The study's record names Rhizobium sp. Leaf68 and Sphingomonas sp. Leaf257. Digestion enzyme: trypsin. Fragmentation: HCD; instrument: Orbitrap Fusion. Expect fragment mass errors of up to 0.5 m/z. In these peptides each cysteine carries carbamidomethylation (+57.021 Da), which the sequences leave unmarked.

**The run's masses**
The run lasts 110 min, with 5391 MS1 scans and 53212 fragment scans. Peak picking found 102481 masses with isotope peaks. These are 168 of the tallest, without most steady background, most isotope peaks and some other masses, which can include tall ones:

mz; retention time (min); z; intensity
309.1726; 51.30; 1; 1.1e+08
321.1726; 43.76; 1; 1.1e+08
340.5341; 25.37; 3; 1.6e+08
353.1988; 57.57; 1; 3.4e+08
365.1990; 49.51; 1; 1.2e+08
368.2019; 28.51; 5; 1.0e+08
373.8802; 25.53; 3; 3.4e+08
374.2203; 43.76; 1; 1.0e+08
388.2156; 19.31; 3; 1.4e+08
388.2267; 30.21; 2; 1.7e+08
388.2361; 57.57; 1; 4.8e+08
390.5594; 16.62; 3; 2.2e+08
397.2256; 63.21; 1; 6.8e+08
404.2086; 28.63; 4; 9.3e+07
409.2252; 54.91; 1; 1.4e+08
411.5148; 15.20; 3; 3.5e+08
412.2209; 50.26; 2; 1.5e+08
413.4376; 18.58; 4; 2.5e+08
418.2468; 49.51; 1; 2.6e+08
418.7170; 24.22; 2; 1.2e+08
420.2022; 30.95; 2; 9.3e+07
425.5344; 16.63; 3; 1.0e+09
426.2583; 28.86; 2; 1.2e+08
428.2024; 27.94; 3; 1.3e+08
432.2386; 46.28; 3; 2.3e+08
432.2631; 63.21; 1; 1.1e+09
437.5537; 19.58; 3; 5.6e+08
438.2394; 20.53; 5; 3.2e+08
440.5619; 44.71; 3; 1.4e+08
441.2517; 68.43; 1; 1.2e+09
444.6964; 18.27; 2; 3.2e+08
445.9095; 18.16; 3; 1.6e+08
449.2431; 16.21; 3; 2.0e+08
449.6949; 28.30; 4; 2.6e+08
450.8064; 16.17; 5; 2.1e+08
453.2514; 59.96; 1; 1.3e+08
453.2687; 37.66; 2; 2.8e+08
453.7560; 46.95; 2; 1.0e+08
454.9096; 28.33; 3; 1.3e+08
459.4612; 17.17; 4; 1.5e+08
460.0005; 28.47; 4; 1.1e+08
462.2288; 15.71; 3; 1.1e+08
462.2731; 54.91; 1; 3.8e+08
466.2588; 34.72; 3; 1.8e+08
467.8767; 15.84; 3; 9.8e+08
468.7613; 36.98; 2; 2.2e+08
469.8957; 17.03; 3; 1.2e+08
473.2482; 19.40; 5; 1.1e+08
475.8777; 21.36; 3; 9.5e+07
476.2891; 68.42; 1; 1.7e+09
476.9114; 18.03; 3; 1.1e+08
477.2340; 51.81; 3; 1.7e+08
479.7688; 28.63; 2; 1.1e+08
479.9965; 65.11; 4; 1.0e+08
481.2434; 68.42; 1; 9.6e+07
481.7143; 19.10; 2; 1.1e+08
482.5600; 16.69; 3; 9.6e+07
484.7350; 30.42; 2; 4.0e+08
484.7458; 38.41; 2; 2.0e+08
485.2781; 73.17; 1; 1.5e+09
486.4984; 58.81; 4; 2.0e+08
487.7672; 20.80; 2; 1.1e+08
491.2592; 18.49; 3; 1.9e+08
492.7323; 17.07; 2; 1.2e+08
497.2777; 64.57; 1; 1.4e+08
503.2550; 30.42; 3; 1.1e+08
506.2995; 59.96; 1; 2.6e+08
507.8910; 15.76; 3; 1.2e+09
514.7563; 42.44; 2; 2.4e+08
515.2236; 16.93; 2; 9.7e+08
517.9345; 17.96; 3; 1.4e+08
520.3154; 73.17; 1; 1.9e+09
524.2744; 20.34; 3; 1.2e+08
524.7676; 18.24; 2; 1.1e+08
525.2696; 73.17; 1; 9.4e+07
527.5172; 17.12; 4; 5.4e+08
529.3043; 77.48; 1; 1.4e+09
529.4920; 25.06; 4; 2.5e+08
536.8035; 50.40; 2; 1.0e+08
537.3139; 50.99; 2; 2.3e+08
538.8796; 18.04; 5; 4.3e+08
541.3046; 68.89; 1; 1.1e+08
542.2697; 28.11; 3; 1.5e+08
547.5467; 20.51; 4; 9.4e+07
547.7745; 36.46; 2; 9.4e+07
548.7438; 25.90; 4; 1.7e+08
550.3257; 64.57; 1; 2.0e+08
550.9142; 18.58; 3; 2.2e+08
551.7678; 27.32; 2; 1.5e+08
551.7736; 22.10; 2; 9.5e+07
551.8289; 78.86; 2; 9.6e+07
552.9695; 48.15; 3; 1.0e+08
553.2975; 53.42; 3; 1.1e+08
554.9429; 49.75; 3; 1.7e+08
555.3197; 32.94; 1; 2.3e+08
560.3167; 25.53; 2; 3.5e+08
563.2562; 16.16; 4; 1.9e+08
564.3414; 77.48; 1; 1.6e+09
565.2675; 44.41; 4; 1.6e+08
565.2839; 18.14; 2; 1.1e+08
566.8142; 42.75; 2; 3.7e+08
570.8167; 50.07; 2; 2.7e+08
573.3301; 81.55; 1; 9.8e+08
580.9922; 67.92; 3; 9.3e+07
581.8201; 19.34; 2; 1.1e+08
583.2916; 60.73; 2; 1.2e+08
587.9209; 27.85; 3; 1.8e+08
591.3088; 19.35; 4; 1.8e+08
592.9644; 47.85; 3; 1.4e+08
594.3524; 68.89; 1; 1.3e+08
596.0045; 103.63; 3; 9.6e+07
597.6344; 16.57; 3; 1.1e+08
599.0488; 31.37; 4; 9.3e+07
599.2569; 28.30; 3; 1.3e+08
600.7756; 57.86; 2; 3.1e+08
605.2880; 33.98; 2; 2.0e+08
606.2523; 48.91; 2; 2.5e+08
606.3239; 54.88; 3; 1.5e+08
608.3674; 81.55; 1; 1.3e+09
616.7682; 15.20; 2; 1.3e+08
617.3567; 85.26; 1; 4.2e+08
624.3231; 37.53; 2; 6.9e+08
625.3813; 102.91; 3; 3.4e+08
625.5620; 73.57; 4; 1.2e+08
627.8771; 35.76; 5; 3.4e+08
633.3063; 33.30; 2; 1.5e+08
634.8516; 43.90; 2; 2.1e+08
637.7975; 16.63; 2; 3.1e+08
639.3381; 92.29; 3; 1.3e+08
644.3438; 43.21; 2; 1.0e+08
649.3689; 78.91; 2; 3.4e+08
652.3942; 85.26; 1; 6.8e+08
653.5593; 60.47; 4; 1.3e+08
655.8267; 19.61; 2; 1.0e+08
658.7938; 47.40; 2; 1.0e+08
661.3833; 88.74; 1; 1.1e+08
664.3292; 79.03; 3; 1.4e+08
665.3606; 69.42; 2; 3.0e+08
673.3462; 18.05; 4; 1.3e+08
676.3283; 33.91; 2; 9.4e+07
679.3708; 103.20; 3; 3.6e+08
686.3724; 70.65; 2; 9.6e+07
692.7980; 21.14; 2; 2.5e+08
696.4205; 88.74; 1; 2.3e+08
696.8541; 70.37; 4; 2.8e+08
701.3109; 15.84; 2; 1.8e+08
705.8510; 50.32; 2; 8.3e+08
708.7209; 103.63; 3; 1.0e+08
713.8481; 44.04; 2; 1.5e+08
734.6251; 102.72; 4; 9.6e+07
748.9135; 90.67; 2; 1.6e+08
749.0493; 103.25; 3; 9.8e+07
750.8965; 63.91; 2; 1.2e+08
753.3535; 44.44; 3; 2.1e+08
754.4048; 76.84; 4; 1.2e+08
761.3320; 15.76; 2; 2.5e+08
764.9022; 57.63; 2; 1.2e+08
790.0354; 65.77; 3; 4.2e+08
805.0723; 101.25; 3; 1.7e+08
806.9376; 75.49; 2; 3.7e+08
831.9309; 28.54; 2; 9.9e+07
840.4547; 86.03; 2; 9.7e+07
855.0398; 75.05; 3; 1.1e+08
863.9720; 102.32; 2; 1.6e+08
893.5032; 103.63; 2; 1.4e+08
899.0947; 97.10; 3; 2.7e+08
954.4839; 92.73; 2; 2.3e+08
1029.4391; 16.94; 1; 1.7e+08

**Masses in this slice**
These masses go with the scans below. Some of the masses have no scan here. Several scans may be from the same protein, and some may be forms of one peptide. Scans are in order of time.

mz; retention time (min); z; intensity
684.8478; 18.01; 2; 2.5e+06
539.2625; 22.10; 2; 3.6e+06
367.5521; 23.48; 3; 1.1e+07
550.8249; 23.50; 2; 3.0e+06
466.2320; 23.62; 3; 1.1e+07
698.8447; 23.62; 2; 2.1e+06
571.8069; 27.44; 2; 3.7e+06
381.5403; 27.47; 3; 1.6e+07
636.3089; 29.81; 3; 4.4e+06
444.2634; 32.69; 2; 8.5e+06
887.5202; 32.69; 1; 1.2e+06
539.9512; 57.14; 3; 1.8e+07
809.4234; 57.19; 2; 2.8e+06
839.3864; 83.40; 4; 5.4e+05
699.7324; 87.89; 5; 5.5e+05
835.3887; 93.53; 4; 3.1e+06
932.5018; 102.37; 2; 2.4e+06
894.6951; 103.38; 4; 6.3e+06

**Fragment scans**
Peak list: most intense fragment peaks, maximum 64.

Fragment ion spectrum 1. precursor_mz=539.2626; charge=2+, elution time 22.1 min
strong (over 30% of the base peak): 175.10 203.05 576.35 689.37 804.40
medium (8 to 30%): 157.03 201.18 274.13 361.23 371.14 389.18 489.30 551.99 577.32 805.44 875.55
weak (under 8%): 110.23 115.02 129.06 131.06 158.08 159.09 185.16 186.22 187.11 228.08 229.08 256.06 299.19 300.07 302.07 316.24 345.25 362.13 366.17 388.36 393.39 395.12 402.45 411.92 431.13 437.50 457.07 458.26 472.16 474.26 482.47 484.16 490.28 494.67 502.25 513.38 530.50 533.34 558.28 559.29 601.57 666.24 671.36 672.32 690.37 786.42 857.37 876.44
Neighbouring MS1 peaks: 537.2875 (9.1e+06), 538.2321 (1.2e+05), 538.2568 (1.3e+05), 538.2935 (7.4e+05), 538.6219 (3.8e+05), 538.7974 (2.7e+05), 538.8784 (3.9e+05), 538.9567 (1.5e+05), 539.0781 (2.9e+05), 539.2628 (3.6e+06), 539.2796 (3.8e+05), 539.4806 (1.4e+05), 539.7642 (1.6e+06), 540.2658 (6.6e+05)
Rank 1: SDADLSQSVR (99%)
Matched peaks:
ion	m/z
y3	361.23
y4	489.30
y5	576.35
y6	689.37
y6^2	345.25
y7	804.40
y8	875.55
b2	203.05
b4	389.18
b5	502.25
y1-H2O	157.03
y5-H2O	558.28
y5-NH3	559.29
y6-H2O	671.36
y8-H2O	857.37
b2-H2O	185.16
b3-H2O	256.06
b4-H2O	371.14
b5-H2O	484.16
a5	474.26
y1 or a2	175.10
b3 or y2	274.13
y3 M+1	362.13
y4 M+1	490.28
y5 M+1	577.32
y6 M+1	690.37
y7 M+1	805.44
y8 M+1	876.44

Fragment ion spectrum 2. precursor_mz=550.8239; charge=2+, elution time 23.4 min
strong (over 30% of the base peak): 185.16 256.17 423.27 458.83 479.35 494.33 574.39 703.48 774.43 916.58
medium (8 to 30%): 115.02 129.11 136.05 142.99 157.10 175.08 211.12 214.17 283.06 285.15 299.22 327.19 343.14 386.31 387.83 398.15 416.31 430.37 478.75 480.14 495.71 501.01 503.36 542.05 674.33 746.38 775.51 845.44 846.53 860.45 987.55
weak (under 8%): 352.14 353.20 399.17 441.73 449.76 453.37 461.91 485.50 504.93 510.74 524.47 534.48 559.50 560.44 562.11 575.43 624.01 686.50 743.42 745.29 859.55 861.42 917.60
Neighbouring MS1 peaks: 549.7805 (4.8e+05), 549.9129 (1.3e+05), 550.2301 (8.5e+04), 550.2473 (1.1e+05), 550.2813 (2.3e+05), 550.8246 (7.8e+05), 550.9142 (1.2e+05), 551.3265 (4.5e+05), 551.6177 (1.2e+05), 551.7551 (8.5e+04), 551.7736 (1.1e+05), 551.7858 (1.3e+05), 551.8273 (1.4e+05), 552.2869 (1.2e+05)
Rank 1: IAAAAEASLKR (99%)
Matched peaks:
ion	m/z
y1	175.08
y3	416.31
y4	503.36
y5	574.39
y6	703.48
y6^2	352.14
y7	774.43
y7^2	387.83
y8	845.44
y8^2	423.27
y9	916.58
y9^2	458.83
y10	987.55
y10^2	494.33
b2	185.16
b3	256.17
b4	327.19
y2-H2O	285.15
y6-NH3	686.50
y9-H2O^2	449.76
a4	299.22
a2 or y1-H2O	157.10
b5 or y3-H2O	398.15
precursor-H2O^2	542.05
y5 M+1	575.43
y7 M+1	775.51
y8 M+1	846.53
y9 M+1	917.60

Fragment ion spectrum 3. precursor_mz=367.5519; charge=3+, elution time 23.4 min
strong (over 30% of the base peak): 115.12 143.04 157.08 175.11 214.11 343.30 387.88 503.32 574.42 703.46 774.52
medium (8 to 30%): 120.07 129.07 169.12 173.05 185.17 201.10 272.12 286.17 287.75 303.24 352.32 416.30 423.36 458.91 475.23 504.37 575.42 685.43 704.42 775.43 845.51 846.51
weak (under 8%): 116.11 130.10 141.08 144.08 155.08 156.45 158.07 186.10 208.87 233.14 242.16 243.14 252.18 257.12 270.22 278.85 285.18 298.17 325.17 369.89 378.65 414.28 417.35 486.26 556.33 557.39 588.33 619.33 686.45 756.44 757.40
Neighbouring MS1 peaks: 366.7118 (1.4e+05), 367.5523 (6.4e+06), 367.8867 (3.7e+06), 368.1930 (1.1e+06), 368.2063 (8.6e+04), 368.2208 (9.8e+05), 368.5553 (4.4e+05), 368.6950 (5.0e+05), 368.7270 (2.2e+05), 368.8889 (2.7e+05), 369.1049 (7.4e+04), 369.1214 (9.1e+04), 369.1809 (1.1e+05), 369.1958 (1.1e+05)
The same neutral mass as scan 2, in a different charge state and at about the same time. The peaks in common include scan 2's y5, y6, y6^2, y7, y7^2, y8, y8^2 and y9^2.
Rank 1: IAAAAEASLKR (99%)
Matched peaks:
ion	m/z
y1	175.11
y2	303.24
y3	416.30
y4	503.32
y4^2	252.18
y5	574.42
y5^2	287.75
y6	703.46
y6^2	352.32
y7	774.52
y7^2	387.88
y8	845.51
y8^2	423.36
y9^2	458.91
b2	185.17
b8	685.43
b8^2	343.30
y2-NH3	286.17
y5-NH3	557.39
y7-H2O	756.44
a2 or y1-H2O	157.08
y3 M+1	417.35
y4 M+1	504.37
y5 M+1	575.42
y6 M+1	704.42
y7 M+1	775.43
y8 M+1	846.51

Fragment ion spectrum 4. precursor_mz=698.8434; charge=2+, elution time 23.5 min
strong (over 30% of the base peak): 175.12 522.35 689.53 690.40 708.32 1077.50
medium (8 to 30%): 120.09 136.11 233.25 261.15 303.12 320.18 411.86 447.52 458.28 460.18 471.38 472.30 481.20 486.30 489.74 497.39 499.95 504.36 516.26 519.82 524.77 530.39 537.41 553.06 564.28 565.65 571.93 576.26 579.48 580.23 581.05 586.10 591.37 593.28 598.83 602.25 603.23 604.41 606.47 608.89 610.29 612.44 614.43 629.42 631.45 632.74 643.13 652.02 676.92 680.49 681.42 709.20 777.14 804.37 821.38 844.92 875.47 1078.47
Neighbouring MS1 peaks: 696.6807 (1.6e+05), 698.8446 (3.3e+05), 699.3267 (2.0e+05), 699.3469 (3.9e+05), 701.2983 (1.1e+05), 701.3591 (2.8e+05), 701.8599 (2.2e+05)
Compared with scan 1, this peptide measures about 319.16 Da heavier. The peaks in common include that scan's y6 and y8. Shifted by that mass: scan 1's b2 to 522.35 (b4 here), b4 to 708.32 (b6 here), b5 to 821.38 (b7 here).
Rank 1: YRSDADLSQSVR (99%)
Matched peaks:
ion	m/z
y1	175.12
y6	689.53
y8	875.47
y10	1077.50
b2	320.18
b4	522.35
b5	593.28
b6	708.32
b7	821.38
b2-NH3	303.12
b5-NH3 or y5	576.26
y7 or b7-NH3	804.37
b6 M+1	709.20
y10 M+1	1078.47

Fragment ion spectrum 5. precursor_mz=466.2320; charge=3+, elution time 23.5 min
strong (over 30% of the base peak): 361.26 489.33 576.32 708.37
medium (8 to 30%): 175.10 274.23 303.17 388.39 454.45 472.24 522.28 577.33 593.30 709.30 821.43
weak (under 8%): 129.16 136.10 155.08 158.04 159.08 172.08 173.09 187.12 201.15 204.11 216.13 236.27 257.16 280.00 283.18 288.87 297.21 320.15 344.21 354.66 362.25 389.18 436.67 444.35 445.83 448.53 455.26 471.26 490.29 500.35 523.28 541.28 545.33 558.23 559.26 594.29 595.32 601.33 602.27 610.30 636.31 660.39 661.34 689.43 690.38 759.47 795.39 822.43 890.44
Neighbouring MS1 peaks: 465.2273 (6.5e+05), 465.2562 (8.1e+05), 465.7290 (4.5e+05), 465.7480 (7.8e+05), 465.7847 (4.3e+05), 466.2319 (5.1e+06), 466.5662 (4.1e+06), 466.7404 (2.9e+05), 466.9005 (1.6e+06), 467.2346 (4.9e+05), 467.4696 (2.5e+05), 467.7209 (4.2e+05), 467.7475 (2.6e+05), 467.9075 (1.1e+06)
Same neutral mass as scan 4, in a different charge state and at about the same time. Recurring here: scan 4's b2, b4, b5, b6, b7, y1 and y6.
Rank 1: YRSDADLSQSVR (99%)
Matched peaks:
ion	m/z
y1	175.10
y2	274.23
y3	361.26
y4	489.33
y5	576.32
y6	689.43
b2	320.15
b4	522.28
b5	593.30
b6	708.37
b6^2	354.66
b7	821.43
b8^2	454.45
y2-NH3	257.16
y3-NH3	344.21
y4-H2O	471.26
y4-NH3	472.24
b2-NH3	303.17
b8-H2O	890.44
y3 M+1	362.25
y4 M+1	490.29
b4 M+1	523.28
y5 M+1	577.33
b5 M+1	594.29
b6 M+1	709.30
b7 M+1	822.43

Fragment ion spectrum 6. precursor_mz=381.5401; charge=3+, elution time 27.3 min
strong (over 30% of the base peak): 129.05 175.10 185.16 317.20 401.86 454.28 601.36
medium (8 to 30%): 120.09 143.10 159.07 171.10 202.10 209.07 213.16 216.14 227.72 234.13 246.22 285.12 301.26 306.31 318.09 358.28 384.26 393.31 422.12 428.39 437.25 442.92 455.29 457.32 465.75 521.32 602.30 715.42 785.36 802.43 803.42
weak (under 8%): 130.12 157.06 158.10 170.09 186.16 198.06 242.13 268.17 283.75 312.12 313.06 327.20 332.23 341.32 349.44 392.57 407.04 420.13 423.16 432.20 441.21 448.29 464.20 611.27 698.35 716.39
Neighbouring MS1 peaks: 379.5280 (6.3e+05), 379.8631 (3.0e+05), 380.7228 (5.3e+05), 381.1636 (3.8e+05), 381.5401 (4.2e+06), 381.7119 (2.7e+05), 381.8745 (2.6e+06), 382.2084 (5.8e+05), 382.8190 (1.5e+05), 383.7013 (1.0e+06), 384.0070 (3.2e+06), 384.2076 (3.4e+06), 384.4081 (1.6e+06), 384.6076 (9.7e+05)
Rank 1: VIGASNFHAAR (99%)
Matched peaks:
ion	m/z
y1	175.10
y2	246.22
y3	317.20
y4	454.28
y4^2	227.72
y5	601.36
y5^2	301.26
y6	715.42
y6^2	358.28
y7	802.43
y7^2	401.86
y9^2	465.75
b2	213.16
b4	341.32
y6-NH3	698.35
y7-NH3	785.36
a2	185.16
a3	242.13
b5 or y8-H2O^2	428.39
y8^2 or y4-NH3	437.25
imm(F)	120.09
y4 M+1	455.29
y5 M+1	602.30
y6 M+1	716.39
y7 M+1	803.42

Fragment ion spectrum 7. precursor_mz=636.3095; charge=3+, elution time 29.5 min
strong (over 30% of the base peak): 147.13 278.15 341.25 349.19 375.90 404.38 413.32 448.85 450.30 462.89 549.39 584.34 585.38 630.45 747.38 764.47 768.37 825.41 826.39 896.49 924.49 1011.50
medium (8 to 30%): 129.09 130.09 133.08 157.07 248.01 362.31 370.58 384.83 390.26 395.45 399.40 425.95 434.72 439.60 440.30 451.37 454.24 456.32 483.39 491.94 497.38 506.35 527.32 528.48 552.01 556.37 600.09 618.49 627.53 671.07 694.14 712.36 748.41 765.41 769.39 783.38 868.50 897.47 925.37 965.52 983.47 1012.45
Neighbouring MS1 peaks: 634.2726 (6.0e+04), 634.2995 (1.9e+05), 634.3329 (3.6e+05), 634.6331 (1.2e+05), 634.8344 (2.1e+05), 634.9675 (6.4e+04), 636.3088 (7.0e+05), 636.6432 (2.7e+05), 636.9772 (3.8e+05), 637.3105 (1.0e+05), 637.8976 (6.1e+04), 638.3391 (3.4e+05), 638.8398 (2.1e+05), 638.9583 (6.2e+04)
Rank 1: unassigned

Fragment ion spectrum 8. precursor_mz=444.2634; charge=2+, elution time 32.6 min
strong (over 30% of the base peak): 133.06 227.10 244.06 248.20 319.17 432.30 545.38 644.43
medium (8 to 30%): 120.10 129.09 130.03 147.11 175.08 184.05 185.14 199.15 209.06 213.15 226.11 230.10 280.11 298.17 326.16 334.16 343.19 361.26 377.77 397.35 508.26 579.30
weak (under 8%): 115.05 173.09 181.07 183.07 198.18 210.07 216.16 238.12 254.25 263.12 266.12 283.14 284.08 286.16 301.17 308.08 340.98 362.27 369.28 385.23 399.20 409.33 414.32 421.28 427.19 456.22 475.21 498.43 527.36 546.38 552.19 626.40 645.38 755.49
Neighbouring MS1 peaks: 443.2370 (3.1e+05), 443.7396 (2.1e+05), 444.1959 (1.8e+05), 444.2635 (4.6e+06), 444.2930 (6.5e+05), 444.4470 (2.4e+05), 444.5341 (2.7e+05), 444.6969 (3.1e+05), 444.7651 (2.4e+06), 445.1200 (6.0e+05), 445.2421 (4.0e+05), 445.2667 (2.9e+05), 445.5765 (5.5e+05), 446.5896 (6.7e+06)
Rank 1: DQVLIATK (99%)
Matched peaks:
ion	m/z
y1	147.11
y2	248.20
y3	319.17
y4	432.30
y5	545.38
y6	644.43
b2	244.06
b3	343.19
b4	456.22
y1-H2O	129.09
y2-H2O	230.10
y3-H2O	301.17
y4-H2O	414.32
y5-H2O	527.36
y6-H2O	626.40
y7-NH3	755.49
y7-H2O^2	377.77
b2-H2O	226.11
b2-NH3	227.10
b3-NH3	326.16
a2	216.16
y5 M+1	546.38
y6 M+1	645.38

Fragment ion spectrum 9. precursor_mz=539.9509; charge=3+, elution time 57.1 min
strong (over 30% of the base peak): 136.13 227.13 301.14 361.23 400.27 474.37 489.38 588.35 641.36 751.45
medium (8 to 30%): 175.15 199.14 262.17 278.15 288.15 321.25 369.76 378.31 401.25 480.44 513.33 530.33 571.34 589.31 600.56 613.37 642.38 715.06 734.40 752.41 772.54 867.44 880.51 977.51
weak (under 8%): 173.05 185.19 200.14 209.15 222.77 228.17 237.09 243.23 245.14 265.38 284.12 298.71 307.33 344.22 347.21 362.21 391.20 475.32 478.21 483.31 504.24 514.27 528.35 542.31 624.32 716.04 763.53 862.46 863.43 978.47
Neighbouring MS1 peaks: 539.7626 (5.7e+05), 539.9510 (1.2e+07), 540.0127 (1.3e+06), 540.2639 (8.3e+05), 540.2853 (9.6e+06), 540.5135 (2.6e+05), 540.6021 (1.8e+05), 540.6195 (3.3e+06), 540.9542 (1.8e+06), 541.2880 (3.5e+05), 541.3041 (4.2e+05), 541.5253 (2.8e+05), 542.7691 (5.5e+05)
Rank 1: YHVLQPEYNLVSR (99%)
Matched peaks:
ion	m/z
y1	175.15
y2	262.17
y3	361.23
y4	474.37
y5	588.35
y6	751.45
y7	880.51
y8	977.51
y8^2	489.38
b2	301.14
b3	400.27
b4	513.33
b5	641.36
b5^2	321.25
b6^2	369.76
b7	867.44
y2-NH3	245.14
y3-NH3	344.22
y5-NH3	571.34
y6-NH3	734.40
y7-H2O	862.46
y8-H2O^2	480.44
b5-NH3	624.32
a5	613.37
imm(Y)	136.13
y3 M+1	362.21
b3 M+1	401.25
y4 M+1	475.32
b4 M+1	514.27
y5 M+1	589.31
b5 M+1	642.38
y6 M+1	752.41
y8 M+1	978.47

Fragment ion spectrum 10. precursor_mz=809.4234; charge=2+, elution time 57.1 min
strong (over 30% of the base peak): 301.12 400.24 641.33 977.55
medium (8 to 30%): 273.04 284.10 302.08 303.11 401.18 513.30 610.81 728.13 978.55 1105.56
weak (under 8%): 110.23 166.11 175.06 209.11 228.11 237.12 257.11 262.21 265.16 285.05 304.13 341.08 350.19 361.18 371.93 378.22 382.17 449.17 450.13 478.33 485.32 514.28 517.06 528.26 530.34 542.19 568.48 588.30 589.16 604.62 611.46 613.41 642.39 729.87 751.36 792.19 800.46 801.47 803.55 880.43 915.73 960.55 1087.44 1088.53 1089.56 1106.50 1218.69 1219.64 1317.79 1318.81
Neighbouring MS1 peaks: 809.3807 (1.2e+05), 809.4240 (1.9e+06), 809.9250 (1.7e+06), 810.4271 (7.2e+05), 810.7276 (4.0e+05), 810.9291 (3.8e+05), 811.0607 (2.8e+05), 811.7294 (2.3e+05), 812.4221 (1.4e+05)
Same neutral mass as scan 9, in a different charge state and at about the same time. Shared peaks include scan 9's b5, y1, y2, y3, y5, y6, y7 and y8.
Rank 1: YHVLQPEYNLVSR (99%)
Matched peaks:
ion	m/z
y1	175.06
y2	262.21
y3	361.18
y5	588.30
y6	751.36
y7	880.43
y8	977.55
y9	1105.56
y10	1218.69
y11	1317.79
y12^2	728.13
b2	301.12
b3	400.24
b4	513.30
b5	641.33
y8-NH3	960.55
y9-NH3	1088.53
b2-NH3	284.10
b3-H2O	382.17
a2	273.04
a4	485.32
a5	613.41
precursor-H2O^2	800.46
imm(H)	110.23
b3 M+1	401.18
b4 M+1	514.28
b5 M+1	642.39
y8 M+1	978.55
y9-NH3 M+1	1089.56
y9 M+1	1106.50
y10 M+1	1219.64
y11 M+1	1318.81

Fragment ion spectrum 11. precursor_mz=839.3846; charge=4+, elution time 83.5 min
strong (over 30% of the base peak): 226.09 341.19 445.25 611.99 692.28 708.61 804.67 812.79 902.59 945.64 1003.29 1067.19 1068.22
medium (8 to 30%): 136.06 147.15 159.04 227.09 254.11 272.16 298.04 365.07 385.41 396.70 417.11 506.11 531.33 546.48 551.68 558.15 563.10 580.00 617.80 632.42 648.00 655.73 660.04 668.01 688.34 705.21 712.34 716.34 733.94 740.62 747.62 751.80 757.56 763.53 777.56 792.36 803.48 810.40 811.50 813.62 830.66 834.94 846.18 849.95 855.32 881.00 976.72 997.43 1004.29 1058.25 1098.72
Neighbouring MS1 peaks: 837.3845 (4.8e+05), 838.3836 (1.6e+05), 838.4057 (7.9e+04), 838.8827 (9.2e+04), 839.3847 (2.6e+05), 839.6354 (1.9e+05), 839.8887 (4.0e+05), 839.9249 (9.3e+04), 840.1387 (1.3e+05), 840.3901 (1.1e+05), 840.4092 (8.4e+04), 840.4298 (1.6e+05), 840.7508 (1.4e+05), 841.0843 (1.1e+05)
Rank 1: LGTDRIDLYFAHQDDEDQPQDAVM(ox)EAFAK (90%)
Matched peaks:
ion	m/z
y1	147.15
y3	365.07
y6	712.34
y7	811.50
y9	997.43
y11^2	611.99
y15^2	855.32
b15^2	881.00
b16^2	945.64
b17^2	1003.29
b18^2	1067.19
b3-H2O	254.11
b3 or b5^2	272.16
precursor-H2O^4	834.94
imm(Y)	136.06

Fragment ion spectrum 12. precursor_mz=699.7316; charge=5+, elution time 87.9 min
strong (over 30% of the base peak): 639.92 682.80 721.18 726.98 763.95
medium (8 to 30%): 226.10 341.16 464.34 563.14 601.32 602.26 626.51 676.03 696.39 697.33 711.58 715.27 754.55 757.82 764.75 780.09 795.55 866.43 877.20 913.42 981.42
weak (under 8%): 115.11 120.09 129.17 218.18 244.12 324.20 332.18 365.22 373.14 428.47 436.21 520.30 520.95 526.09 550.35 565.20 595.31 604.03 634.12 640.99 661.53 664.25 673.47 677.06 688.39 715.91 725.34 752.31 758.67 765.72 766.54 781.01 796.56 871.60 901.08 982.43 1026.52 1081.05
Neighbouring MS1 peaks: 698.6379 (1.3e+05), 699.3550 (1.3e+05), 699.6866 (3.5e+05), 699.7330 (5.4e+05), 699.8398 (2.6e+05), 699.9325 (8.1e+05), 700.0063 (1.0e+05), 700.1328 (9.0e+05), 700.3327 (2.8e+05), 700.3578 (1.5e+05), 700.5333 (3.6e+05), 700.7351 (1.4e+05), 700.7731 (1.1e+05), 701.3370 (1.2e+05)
Rank 1: RLGTDRIDLYFAHQDDEDQPQDAVMEAFAK (99%)
Matched peaks:
ion	m/z
y2	218.18
y3	365.22
y4	436.21
y5	565.20
y6	696.39
y8	866.43
y9	981.42
y11^2	604.03
y13^2	725.34
b4	428.47
b8^2	464.34
b9^2	520.95
b11^2	676.03
b12^2	711.58
b13^2	780.09
b16^3	639.92
b17^3	682.80
b18^2	1081.05
b18^3	721.18
b19^3	763.95
b22^3	877.20
y7 or b7-NH3	795.55
imm(F)	120.09
y6 M+1	697.33
y9 M+1	982.43

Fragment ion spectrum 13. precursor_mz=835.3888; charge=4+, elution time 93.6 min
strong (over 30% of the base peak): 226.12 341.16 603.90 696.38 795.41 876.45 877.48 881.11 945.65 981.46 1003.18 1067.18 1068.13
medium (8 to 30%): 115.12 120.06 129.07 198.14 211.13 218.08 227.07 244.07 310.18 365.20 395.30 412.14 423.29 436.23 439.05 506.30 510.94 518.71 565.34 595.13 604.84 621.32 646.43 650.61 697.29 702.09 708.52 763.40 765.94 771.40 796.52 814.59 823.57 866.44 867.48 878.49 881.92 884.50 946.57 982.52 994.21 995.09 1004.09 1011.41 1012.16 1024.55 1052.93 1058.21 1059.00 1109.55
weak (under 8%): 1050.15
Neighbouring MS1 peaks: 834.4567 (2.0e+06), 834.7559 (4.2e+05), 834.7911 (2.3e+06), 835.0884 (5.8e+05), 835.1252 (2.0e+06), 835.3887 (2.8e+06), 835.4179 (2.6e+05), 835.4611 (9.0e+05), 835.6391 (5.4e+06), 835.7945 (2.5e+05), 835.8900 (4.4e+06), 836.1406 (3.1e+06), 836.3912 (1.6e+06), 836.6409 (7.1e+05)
Relative to scan 11, this peptide measures about 15.98 Da lighter. Recurring here: that scan's b15^2, b16^2, b17^2, b18^2 and y3. Moved by the same mass, divided by the ion's charge: that scan's y6 to 696.38, y7 to 795.41, y9 to 981.46, y11^2 to 603.90.
Rank 1: LGTDRIDLYFAHQDDEDQPQDAVMEAFAK (99%)
Matched peaks:
ion	m/z
y2	218.08
y3	365.20
y4	436.23
y5	565.34
y6	696.38
y7	795.41
y8	866.44
y9	981.46
y10	1109.55
y11^2	603.90
b7	771.40
b8	884.50
b12^2	702.09
b13^2	765.94
b14^2	823.57
b15^2	881.11
b16^2	945.65
b17^2	1003.18
b18^2	1067.18
y1-H2O	129.07
b14-H2O^2	814.59
b18-H2O^2	1058.21
a3	244.07
imm(F)	120.06
y6 M+1	697.29
y7 M+1	796.52
y9 M+1	982.52

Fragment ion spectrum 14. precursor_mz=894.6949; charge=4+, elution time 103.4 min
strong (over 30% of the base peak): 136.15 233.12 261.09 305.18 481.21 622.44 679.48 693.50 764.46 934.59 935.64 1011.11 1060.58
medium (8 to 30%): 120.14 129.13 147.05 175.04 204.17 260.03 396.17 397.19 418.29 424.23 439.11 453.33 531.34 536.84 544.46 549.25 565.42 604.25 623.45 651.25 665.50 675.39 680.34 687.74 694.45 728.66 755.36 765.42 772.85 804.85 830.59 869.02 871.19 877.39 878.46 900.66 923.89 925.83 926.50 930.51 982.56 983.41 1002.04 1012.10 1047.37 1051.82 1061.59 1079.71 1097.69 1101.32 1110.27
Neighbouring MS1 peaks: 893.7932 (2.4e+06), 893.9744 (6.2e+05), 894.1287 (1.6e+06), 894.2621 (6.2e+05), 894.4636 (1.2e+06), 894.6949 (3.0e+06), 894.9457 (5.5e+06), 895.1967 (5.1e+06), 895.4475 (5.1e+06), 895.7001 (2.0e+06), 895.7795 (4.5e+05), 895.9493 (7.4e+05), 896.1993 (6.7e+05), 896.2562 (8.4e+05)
Rank 1: HKFEGELQDYCVTENIGVVPYYGLAAGFLTGK (99%)
Matched peaks:
ion	m/z
y1	147.05
y2	204.17
y3	305.18
y4	418.29
y5	565.42
y6	622.44
y7	693.50
y8	764.46
y10	934.59
y11	1097.69
y13^2	679.48
b14^2	869.02
b16^2	982.56
b17^2	1011.11
b18^2	1060.58
b19^2	1110.27
y1-H2O	129.13
y7-H2O	675.39
b17-H2O^2	1002.04
imm(F)	120.14
imm(Y)	136.15
y6 M+1	623.45
y7 M+1	694.45
y8 M+1	765.42

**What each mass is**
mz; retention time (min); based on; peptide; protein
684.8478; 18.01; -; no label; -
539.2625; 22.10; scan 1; SDADLSQSVR; Aldo/keto reductase (A0ABU5LPP8)
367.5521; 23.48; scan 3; IAAAAEASLKR; Aldo/keto reductase (A0ABU5LPP8)
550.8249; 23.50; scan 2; IAAAAEASLKR; Aldo/keto reductase (A0ABU5LPP8)
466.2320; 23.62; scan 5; YRSDADLSQSVR; Aldo/keto reductase (A0ABU5LPP8)
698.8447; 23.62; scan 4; YRSDADLSQSVR; Aldo/keto reductase (A0ABU5LPP8)
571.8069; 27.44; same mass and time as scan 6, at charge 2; VIGASNFHAAR; Aldo/keto reductase (A0ABU5LPP8)
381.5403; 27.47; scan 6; VIGASNFHAAR; Aldo/keto reductase (A0ABU5LPP8)
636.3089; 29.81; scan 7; no label; -
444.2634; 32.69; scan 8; DQVLIATK; Aldo/keto reductase (A0ABU5LPP8)
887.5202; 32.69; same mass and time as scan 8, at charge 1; DQVLIATK; Aldo/keto reductase (A0ABU5LPP8)
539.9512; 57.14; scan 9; YHVLQPEYNLVSR; Aldo/keto reductase (A0ABU5LPP8)
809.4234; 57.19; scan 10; YHVLQPEYNLVSR; Aldo/keto reductase (A0ABU5LPP8)
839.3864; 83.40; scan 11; LGTDRIDLYFAHQDDEDQPQDAVM(ox)EAFAK; Aldo/keto reductase (A0ABU5LPP8)
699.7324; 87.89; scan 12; RLGTDRIDLYFAHQDDEDQPQDAVMEAFAK; Aldo/keto reductase (A0ABU5LPP8)
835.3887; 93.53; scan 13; LGTDRIDLYFAHQDDEDQPQDAVMEAFAK; Aldo/keto reductase (A0ABU5LPP8)
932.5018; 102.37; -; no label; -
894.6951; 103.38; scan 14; HKFEGELQDYCVTENIGVVPYYGLAAGFLTGK; Aldo/keto reductase (A0ABU5LPP8)

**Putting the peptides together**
- Scans 1, 2, 3, 4, 5, 6, 8, 9, 10, 11, 12, 13 and 14: 9 peptides of Aldo/keto reductase (N4G62_07635, A0ABU5LPP8, Sphingomonas sanguinis). These scans cover residues 83-90, 107-146, 155-165 and 181-237 of its 318 residues.